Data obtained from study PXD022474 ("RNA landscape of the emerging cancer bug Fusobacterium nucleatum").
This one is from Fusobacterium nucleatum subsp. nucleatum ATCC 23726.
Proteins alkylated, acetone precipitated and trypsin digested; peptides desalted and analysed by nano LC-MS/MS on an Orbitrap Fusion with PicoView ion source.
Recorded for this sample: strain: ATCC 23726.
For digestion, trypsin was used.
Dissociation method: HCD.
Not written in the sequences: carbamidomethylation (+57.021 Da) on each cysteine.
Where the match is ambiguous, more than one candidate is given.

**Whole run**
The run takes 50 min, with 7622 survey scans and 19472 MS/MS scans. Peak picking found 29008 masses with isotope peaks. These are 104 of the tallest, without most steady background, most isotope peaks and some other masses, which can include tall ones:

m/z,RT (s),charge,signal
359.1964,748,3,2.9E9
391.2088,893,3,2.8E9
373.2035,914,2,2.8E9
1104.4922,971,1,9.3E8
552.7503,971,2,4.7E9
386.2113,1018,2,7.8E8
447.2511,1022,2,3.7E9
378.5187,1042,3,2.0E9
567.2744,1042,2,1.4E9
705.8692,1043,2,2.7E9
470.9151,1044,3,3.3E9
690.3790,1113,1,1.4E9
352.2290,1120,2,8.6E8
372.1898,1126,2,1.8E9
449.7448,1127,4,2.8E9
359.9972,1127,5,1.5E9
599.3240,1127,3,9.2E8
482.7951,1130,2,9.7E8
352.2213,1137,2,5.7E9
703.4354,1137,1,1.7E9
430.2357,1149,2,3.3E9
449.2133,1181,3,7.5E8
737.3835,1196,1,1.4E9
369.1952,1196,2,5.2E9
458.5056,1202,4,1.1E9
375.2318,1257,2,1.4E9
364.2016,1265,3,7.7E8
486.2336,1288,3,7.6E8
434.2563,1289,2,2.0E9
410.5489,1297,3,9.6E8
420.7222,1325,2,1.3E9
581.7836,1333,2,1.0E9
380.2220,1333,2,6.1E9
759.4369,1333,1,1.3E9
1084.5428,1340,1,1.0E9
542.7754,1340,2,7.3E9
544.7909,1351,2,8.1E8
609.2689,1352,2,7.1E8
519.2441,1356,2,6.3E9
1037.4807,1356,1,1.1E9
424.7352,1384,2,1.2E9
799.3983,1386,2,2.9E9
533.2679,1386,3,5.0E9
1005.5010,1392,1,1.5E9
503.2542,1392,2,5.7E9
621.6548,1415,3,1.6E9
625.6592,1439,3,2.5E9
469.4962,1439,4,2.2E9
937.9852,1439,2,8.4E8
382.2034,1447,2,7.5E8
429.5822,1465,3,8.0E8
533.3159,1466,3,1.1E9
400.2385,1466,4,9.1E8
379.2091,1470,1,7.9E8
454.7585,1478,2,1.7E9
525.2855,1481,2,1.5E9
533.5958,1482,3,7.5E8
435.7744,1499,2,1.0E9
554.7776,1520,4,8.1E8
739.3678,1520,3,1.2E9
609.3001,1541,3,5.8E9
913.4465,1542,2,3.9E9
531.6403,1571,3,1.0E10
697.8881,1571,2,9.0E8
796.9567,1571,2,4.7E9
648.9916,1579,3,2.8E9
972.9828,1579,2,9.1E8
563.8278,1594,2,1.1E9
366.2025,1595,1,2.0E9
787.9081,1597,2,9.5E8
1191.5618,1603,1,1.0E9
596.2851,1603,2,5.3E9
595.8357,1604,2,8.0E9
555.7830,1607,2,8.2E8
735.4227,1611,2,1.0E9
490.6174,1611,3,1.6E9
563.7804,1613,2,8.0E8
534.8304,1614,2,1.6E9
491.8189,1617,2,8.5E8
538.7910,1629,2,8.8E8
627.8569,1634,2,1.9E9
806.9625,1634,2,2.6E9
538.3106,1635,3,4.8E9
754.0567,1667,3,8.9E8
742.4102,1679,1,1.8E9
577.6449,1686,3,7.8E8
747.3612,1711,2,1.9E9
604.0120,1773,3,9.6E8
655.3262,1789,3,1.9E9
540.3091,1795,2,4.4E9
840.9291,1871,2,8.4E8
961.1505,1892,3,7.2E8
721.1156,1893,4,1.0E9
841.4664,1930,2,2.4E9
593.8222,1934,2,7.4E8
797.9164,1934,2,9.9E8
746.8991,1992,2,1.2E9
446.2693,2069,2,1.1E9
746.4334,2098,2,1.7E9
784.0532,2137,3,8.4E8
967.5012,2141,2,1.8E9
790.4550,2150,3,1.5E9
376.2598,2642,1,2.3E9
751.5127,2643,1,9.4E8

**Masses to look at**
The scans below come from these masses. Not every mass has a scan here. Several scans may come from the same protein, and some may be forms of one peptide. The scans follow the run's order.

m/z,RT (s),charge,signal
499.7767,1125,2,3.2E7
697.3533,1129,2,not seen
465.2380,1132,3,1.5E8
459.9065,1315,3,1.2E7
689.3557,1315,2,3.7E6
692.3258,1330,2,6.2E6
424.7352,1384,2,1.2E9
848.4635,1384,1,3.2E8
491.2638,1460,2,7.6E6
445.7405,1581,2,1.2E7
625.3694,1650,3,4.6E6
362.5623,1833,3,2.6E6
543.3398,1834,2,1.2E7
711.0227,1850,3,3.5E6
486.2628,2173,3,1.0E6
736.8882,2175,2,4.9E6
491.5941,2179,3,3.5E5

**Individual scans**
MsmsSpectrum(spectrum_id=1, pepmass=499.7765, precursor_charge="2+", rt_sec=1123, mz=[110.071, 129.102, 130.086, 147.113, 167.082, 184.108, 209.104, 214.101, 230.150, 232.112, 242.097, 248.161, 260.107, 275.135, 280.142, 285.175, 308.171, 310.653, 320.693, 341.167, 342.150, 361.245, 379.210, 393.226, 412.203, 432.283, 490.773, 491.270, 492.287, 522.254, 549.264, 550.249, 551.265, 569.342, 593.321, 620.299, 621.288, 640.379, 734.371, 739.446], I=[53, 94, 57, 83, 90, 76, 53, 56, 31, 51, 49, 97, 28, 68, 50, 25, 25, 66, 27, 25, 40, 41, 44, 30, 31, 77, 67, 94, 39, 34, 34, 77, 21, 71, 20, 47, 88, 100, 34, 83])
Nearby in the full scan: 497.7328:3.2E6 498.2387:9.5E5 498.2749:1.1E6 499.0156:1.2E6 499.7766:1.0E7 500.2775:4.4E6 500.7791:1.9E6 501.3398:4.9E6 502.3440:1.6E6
Ions assigned:
* 147.11 = y1
* 248.16 = y2
* 361.25 = y3
* 432.28 = y4
* 569.34 = y5
* 285.18 = y5++
* 640.38 = y6
* 320.69 = y6++
* 739.45 = y7
* 260.11 = b2
* 129.10 = y1-H2O
* 130.09 = y1-NH3
* 230.15 = y2-H2O
* 242.10 = b2-H2O
* 341.17 = b3-H2O
* 342.15 = b3-NH3
* 412.20 = b4-H2O
* 549.26 = b5-H2O
* 550.25 = b5-NH3
* 275.14 = b5-H2O++
* 620.30 = b6-H2O
* 621.29 = b6-NH3
* 310.65 = b6-H2O++
* 734.37 = b7-NH3
* 232.11 = a2
* 490.77 = p-H2O++
* 209.10 = internal AH
* 280.14 = internal AHA
* 308.17 = internal VAH
* 379.21 = internal VAHA
* 393.23 = internal AHAL
* 110.07 = immonium H
Putative peptide: QMVAHALTK
How sure: 0.99
Other possibilities: n/a
Protein: Acyl-CoA dehydrogenase, C-terminal domain protein (acdA, D5REL3)

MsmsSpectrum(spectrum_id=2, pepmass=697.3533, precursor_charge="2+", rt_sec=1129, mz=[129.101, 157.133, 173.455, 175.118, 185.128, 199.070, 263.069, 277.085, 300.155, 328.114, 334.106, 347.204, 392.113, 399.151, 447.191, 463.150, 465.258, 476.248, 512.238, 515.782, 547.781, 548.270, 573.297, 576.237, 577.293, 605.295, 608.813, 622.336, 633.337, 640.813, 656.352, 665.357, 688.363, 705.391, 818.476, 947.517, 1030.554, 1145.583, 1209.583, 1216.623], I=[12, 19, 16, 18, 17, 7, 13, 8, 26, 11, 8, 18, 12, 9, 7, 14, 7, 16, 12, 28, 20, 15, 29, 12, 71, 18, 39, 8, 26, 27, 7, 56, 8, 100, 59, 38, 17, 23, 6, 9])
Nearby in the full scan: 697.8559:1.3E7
Ions assigned:
* 175.12 = y1
* 347.20 = y3
* 476.25 = y4
* 577.29 = y5
* 705.39 = y6
* 818.48 = y7
* 947.52 = y8
* 547.78 = y9++
* 1209.58 = y10
* 605.30 = y10++
* 640.81 = y11++
* 185.13 = b2
* 300.16 = b3
* 447.19 = b4
* 576.24 = b5
* 688.36 = y6-NH3
* 465.26 = y8-H2O++
* 1030.55 = y9-CH4SO
* 515.78 = y9-CH4SO++
* 1145.58 = y10-CH4SO
* 573.30 = y10-CH4SO++
* 1216.62 = y11-CH4SO
* 608.81 = y11-CH4SO++
* 512.24 = b5-CH4SO
* 157.13 = a2
* 665.36 = p-CH4SO++
* 263.07 = internal DM[Oxidation]
* 277.09 = internal M[Oxidation]E
* 334.11 = internal ADM[Oxidation]
* 392.11 = internal DM[Oxidation]E
* 463.15 = internal ADM[Oxidation]E
Putative peptide: IADM[Oxidation]EIKTETAR
How sure: 0.99
Other possibilities: n/a
Protein: Acyl-CoA dehydrogenase, C-terminal domain protein (acdA, D5REL3)

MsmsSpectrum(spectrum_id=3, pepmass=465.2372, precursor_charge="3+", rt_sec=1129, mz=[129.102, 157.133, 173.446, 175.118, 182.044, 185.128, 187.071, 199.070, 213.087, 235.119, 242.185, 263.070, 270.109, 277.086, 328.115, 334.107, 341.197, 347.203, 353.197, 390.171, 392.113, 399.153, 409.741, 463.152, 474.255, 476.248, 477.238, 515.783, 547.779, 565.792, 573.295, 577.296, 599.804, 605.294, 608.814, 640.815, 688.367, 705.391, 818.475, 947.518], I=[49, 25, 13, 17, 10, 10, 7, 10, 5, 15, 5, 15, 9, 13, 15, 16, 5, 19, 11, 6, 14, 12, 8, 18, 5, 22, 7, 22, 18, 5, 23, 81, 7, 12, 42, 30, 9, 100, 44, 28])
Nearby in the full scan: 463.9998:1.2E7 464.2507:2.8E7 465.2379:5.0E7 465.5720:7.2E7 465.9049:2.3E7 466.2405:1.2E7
The same neutral mass as scan 2, in a different charge state and at about the same time. Recurring here: scan 2's y4, y5, y6, y7, y8, y9++, y10++ and y11++.
Ions assigned:
* 175.12 = y1
* 347.20 = y3
* 476.25 = y4
* 577.30 = y5
* 705.39 = y6
* 353.20 = y6++
* 818.48 = y7
* 409.74 = y7++
* 947.52 = y8
* 547.78 = y9++
* 605.29 = y10++
* 640.82 = y11++
* 185.13 = b2
* 688.37 = y6-NH3
* 515.78 = y9-CH4SO++
* 573.30 = y10-CH4SO++
* 608.81 = y11-CH4SO++
* 157.13 = a2
* 187.07 = internal AD
* 242.19 = internal IK
* 263.07 = internal DM[Oxidation]
* 277.09 = internal M[Oxidation]E
* 334.11 = internal ADM[Oxidation]
* 390.17 = internal M[Oxidation]EI
* 392.11 = internal DM[Oxidation]E
* 463.15 = internal ADM[Oxidation]E
Putative peptide: IADM[Oxidation]EIKTETAR
How sure: 0.99
Other possibilities: n/a
Protein: Acyl-CoA dehydrogenase, C-terminal domain protein (acdA, D5REL3)

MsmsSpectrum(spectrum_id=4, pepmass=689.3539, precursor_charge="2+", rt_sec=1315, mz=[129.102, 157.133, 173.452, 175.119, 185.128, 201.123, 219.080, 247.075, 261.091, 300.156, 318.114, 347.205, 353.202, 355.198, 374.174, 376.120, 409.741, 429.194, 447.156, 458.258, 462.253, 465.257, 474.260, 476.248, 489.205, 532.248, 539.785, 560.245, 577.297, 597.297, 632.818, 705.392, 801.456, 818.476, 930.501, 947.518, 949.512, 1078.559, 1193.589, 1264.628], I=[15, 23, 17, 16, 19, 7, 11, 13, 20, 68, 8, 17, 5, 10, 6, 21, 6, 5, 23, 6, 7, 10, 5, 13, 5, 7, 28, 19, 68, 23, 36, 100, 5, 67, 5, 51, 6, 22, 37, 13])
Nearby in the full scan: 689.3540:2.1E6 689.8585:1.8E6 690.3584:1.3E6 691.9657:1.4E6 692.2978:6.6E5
Relative to scan 3, the neutral mass is about 16.00 Da lighter. Recurring here: scan 3's y3, y4, y5, y6, y6++, y7, y7++ and y8. Shifted by that mass, divided by the ion's charge: scan 3's y9++ to 539.79, y10++ to 597.30, y11++ to 632.82.
Ions assigned:
* 175.12 = y1
* 347.21 = y3
* 476.25 = y4
* 577.30 = y5
* 705.39 = y6
* 353.20 = y6++
* 818.48 = y7
* 409.74 = y7++
* 947.52 = y8
* 474.26 = y8++
* 1078.56 = y9
* 539.79 = y9++
* 1193.59 = y10
* 597.30 = y10++
* 1264.63 = y11
* 632.82 = y11++
* 185.13 = b2
* 300.16 = b3
* 560.25 = b5
* 801.46 = y7-NH3
* 930.50 = y8-NH3
* 465.26 = y8-H2O++
* 157.13 = a2
* 532.25 = a5
* 219.08 = internal DM-CO
* 247.08 = internal DM
* 261.09 = internal ME
* 318.11 = internal ADM
* 374.17 = internal MEI
* 376.12 = internal DME
* 447.16 = internal ADME
* 489.21 = internal DMEI
Putative peptide: IADMEIKTETAR
How sure: 0.99
Other possibilities: n/a
Protein: Acyl-CoA dehydrogenase, C-terminal domain protein (acdA, D5REL3)

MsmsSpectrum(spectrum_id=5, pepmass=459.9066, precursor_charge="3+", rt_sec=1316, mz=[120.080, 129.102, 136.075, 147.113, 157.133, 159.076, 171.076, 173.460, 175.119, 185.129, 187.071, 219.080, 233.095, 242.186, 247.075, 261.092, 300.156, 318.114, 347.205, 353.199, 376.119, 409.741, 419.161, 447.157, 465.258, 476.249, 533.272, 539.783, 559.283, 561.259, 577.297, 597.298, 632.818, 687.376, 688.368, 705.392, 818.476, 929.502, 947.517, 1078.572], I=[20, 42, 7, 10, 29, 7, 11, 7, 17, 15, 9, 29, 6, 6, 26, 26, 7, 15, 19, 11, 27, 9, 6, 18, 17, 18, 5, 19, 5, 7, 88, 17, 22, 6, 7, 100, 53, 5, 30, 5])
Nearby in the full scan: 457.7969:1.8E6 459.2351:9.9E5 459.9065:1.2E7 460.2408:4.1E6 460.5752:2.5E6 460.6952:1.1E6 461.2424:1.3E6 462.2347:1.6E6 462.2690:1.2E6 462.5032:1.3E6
The same neutral mass as scan 4, in a different charge state and at about the same time. The peaks in common include that scan's y6++, y7, y7++, y8, y9, y9++, y10++ and y11++.
Ions assigned:
* 175.12 = y1
* 347.21 = y3
* 476.25 = y4
* 577.30 = y5
* 705.39 = y6
* 353.20 = y6++
* 818.48 = y7
* 409.74 = y7++
* 947.52 = y8
* 1078.57 = y9
* 539.78 = y9++
* 597.30 = y10++
* 632.82 = y11++
* 185.13 = b2
* 300.16 = b3
* 559.28 = y5-H2O
* 687.38 = y6-H2O
* 688.37 = y6-NH3
* 929.50 = y8-H2O
* 465.26 = y8-H2O++
* 157.13 = a2
* 159.08 = internal AD-CO
* 187.07 = internal AD
* 219.08 = internal DM-CO
* 233.10 = internal ME-CO
* 242.19 = internal IK
* 247.08 = internal DM
* 261.09 = internal ME
* 318.11 = internal ADM
* 376.12 = internal DME
* 447.16 = internal ADME
Putative peptide: IADMEIKTETAR
How sure: 0.99
Other possibilities: n/a
Protein: Acyl-CoA dehydrogenase, C-terminal domain protein (acdA, D5REL3)

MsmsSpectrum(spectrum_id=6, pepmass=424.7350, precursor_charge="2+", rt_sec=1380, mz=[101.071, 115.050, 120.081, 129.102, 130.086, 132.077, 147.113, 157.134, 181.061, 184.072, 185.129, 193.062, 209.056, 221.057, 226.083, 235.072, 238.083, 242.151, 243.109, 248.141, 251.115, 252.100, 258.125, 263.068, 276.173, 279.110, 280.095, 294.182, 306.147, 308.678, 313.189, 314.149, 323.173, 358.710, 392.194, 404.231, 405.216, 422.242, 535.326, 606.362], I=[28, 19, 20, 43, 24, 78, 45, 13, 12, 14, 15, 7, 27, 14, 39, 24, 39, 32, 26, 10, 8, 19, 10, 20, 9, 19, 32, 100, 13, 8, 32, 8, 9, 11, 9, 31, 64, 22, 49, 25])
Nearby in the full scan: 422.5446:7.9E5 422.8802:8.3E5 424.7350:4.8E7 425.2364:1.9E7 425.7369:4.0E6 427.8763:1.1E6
Ions assigned:
* 147.11 = y1
* 294.18 = y2
* 422.24 = y3
* 535.33 = y4
* 606.36 = y5
* 243.11 = b2
* 314.15 = b3
* 129.10 = y1-H2O
* 130.09 = y1-NH3
* 276.17 = y2-H2O
* 404.23 = y3-H2O
* 405.22 = y3-NH3
* 226.08 = b2-NH3
* 157.13 = internal AL-CO
* 185.13 = internal AL
* 242.15 = internal LQ
* 313.19 = internal QAL
* 101.07 = immonium Q
* 120.08 = immonium F
Putative peptide: NQALQFK
How sure: 0.99
Other possibilities: n/a
Protein: Acyl-CoA dehydrogenase, C-terminal domain protein (acdA, D5REL3)

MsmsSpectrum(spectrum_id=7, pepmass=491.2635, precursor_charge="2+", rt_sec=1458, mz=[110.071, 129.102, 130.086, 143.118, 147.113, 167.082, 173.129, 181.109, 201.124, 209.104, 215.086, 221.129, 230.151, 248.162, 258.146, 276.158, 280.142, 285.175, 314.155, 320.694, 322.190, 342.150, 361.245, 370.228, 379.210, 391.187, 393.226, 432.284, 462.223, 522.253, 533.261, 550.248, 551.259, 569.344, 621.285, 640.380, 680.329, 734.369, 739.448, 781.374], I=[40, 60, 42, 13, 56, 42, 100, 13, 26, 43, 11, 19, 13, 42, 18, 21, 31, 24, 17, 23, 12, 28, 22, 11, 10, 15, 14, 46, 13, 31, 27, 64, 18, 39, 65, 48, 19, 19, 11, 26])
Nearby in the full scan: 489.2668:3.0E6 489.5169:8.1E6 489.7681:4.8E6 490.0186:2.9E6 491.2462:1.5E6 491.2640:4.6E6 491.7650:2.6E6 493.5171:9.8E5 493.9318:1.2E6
Against scan 1, this peptide measures about 17.03 Da lighter. The peaks in common include that scan's y2, y3, y4, y5, y5++, y6, y6++ and y7.
Ions assigned:
* 147.11 = y1
* 248.16 = y2
* 361.25 = y3
* 432.28 = y4
* 569.34 = y5
* 285.18 = y5++
* 640.38 = y6
* 320.69 = y6++
* 739.45 = y7
* 370.23 = y7++
* 342.15 = b3
* 550.25 = b5
* 621.29 = b6
* 734.37 = b7
* 129.10 = y1-H2O
* 130.09 = y1-NH3
* 230.15 = y2-H2O
* 215.09 = a2
* 314.16 = a3
* 522.25 = a5
* 181.11 = internal AH-CO
* 209.10 = internal AH
* 280.14 = internal AHA
* 322.19 = internal HAL
* 379.21 = internal VAHA
* 393.23 = internal AHAL
* 110.07 = immonium H
Putative peptide: [Gln->pyro-Glu]-QMVAHALTK
How sure: 0.99
Other possibilities: n/a
Protein: Acyl-CoA dehydrogenase, C-terminal domain protein (acdA, D5REL3)
Probable second peptide in the scan: SLTFAADEK [z=2] - b2 201.12, y2 276.16, y3 391.19, y4 462.22, y5 533.26, y6 680.33, y7 781.37

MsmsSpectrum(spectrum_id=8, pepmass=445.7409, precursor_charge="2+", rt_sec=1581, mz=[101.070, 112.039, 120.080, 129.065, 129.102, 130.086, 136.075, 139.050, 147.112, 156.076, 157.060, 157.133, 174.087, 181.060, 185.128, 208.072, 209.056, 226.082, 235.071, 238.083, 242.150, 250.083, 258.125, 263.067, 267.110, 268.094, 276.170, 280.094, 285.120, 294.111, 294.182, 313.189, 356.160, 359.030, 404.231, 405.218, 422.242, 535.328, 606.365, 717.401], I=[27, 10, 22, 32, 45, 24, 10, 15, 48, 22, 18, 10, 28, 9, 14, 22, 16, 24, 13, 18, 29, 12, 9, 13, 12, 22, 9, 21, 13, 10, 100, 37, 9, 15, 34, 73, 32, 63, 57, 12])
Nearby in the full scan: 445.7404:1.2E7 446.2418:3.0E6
Against scan 6, the neutral mass is about 42.01 Da heavier. Shared peaks include that scan's y1, y2, y3, y4 and y5. Shifted by that mass: scan 6's b2 to 285.12, b3 to 356.16.
Ions assigned:
* 147.11 = y1
* 294.18 = y2
* 422.24 = y3
* 535.33 = y4
* 606.37 = y5
* 157.06 = b1
* 285.12 = b2
* 356.16 = b3
* 129.10 = y1-H2O
* 130.09 = y1-NH3
* 276.17 = y2-H2O
* 404.23 = y3-H2O
* 405.22 = y3-NH3
* 717.40 = y6-NH3
* 267.11 = b2-H2O
* 268.09 = b2-NH3
* 129.07 = a1
* 157.13 = internal AL-CO
* 185.13 = internal AL
* 242.15 = internal LQ
* 313.19 = internal QAL
* 101.07 = immonium Q
* 120.08 = immonium F
Putative peptide: [Acetyl]-NQALQFK
How sure: 0.90
Other possibilities: n/a
Protein: Acyl-CoA dehydrogenase, C-terminal domain protein (acdA, D5REL3)

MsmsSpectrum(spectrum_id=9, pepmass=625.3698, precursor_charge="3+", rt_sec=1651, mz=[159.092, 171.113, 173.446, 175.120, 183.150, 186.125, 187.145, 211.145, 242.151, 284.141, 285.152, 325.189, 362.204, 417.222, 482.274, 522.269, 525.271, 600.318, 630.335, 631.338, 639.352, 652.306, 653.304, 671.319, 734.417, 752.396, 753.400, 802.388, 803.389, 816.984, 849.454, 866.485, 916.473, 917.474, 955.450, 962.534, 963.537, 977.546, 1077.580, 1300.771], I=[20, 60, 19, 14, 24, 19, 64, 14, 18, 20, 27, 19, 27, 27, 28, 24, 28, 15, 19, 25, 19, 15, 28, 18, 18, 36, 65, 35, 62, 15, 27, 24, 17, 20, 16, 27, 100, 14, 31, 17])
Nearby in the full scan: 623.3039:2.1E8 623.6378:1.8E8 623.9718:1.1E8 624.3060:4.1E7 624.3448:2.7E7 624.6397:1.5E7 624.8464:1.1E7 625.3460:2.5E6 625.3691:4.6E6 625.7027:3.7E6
Ions assigned:
* 734.42 = y6
* 849.45 = y7
* 977.55 = y8
* 1300.77 = y11
* 816.98 = y14++
* 242.15 = b2
Putative peptide: IQFGKPIIKN[Deamidated]QALQFK
How sure: 0.75
Other possibilities: n/a
Protein: Acyl-CoA dehydrogenase, C-terminal domain protein (acdA, D5REL3), if the peptide is right

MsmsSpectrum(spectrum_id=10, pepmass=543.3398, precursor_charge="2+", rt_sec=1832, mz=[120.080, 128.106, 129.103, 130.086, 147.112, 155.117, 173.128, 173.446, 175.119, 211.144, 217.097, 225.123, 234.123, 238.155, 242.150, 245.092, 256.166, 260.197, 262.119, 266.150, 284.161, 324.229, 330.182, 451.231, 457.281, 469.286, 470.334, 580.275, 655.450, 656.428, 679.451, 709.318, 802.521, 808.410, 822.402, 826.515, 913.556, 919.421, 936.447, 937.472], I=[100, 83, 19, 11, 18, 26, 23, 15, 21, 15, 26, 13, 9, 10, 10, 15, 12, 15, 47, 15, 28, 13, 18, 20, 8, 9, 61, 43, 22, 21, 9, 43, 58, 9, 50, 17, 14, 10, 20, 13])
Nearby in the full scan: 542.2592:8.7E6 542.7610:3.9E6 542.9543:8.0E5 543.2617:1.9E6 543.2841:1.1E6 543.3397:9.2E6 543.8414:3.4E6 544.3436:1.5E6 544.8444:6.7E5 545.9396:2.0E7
Ions assigned:
* 147.11 = y1
* 260.20 = y2
* 470.33 = y4
* 655.45 = y6
* 802.52 = y7
* 284.16 = b2
* 129.10 = y1-H2O
* 130.09 = y1-NH3
* 913.56 = y8-NH3
* 457.28 = y8-NH3++
* 266.15 = b2-H2O
* 128.11 = a1
* 256.17 = a2
* 211.14 = internal PI
* 324.23 = internal PII
* 120.08 = immonium F
Putative peptide: [Acetyl]-IQFGKPIIK
How sure: 0.90
Other possibilities: n/a
Protein: Acyl-CoA dehydrogenase, C-terminal domain protein (acdA, D5REL3)

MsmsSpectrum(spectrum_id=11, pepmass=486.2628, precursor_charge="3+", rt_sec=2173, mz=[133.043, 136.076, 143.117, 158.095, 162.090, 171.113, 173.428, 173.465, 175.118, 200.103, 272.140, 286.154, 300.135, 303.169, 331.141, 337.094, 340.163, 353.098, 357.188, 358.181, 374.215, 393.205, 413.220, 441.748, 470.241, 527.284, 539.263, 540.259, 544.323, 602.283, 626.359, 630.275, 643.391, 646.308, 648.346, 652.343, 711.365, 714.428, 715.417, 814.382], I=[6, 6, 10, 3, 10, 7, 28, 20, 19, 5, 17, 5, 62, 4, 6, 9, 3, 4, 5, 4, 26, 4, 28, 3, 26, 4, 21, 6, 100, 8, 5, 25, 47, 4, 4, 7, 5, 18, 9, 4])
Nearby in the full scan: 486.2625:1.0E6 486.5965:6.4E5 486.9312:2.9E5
Ions assigned:
* 175.12 = y1
* 374.22 = y3
* 544.32 = y5
* 643.39 = y6
* 714.43 = y7
* 300.14 = b2
* 413.22 = b3
* 470.24 = b4
* 630.28 = b5
* 158.10 = y1-NH3
* 286.15 = y2-NH3
* 357.19 = y3-NH3
* 626.36 = y6-NH3
* 272.14 = a2
* 143.12 = internal IG-CO
* 171.11 = internal IG
* 200.10 = internal AQ
* 133.04 = immonium C(cam)
Putative peptide: [Delta:H(2)C(2)]-SWIGCIAVGIAQR
How sure: 0.90
Other possibilities: n/a
Protein: Acyl-CoA dehydrogenase, C-terminal domain protein (acdA, D5REL3)

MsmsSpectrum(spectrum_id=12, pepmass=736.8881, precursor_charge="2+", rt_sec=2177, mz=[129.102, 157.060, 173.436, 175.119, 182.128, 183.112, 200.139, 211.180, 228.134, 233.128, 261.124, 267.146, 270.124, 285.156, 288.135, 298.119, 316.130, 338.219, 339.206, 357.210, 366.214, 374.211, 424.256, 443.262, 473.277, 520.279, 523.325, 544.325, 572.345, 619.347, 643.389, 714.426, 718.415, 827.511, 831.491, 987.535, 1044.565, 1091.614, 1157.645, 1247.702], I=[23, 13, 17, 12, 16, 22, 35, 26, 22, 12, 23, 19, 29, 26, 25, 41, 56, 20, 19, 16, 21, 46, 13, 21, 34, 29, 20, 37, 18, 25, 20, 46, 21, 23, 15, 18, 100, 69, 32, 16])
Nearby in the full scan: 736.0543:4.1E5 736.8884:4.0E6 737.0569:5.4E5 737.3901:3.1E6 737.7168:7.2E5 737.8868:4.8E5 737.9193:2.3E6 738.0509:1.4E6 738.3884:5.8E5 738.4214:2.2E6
Relative to scan 11, this peptide measures about 16.00 Da heavier. The peaks in common include scan 11's y1, y3, y5, y6 and y7. Moved by the same mass: scan 11's b2 to 316.13.
Ions assigned:
* 175.12 = y1
* 374.21 = y3
* 544.33 = y5
* 643.39 = y6
* 714.43 = y7
* 827.51 = y8
* 987.54 = y9
* 1044.57 = y10
* 1157.65 = y11
* 316.13 = b2
* 298.12 = b2-H2O
* 288.14 = a2
* 228.13 = internal AVG
Putative peptide: [Acetyl]-SWIGCIAVGIAQR
How sure: 0.85
Other possibilities: n/a
Protein: Acyl-CoA dehydrogenase, C-terminal domain protein (acdA, D5REL3)

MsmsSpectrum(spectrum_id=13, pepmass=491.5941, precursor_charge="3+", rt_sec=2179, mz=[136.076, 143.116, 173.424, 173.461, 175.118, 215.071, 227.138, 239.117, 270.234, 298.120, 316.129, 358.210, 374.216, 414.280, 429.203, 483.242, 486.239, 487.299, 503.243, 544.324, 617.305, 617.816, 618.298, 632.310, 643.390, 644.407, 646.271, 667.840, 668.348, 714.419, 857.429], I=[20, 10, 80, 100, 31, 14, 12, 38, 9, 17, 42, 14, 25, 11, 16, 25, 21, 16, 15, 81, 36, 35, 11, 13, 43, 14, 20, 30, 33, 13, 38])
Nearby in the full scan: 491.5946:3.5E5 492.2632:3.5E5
Same neutral mass as scan 12, in a different charge state and at about the same time. The peaks in common include that scan's b2, y1, y3, y5, y6 and y7.
Ions assigned:
* 175.12 = y1
* 374.22 = y3
* 487.30 = y4
* 544.32 = y5
* 643.39 = y6
* 714.42 = y7
* 316.13 = b2
* 486.24 = b4
* 646.27 = b5
* 298.12 = b2-H2O
Putative peptide: [Acetyl]-SWIGCIAVGIAQR
How sure: 0.90
Other possibilities: n/a
Protein: Acyl-CoA dehydrogenase, C-terminal domain protein (acdA, D5REL3)

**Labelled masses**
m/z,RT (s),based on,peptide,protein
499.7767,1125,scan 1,QMVAHALTK,acdA
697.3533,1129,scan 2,IADM[Oxidation]EIKTETAR,acdA
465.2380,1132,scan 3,IADM[Oxidation]EIKTETAR,acdA
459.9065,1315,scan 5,IADMEIKTETAR,acdA
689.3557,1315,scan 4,IADMEIKTETAR,acdA
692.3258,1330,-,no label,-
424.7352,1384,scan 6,NQALQFK,acdA
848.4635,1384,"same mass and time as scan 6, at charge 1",NQALQFK,acdA
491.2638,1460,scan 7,[Gln->pyro-Glu]-QMVAHALTK,acdA
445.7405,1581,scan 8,[Acetyl]-NQALQFK,acdA
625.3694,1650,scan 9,IQFGKPIIKN[Deamidated]QALQFK (uncertain),"acdA, if the peptide is right"
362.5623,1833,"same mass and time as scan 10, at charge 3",[Acetyl]-IQFGKPIIK,acdA
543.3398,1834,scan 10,[Acetyl]-IQFGKPIIK,acdA
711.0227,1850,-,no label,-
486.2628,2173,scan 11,[Delta:H(2)C(2)]-SWIGCIAVGIAQR,acdA
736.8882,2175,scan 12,[Acetyl]-SWIGCIAVGIAQR,acdA
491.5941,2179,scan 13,[Acetyl]-SWIGCIAVGIAQR,acdA

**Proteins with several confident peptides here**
- Scans 1, 2, 3, 4, 5, 6, 7, 8, 10, 11, 12 and 13: 5 peptides of Acyl-CoA dehydrogenase, C-terminal domain protein (acdA, D5REL3). These scans cover residues 242-254 and 267-303 of its 378 residues. Scan 9 may belong here too.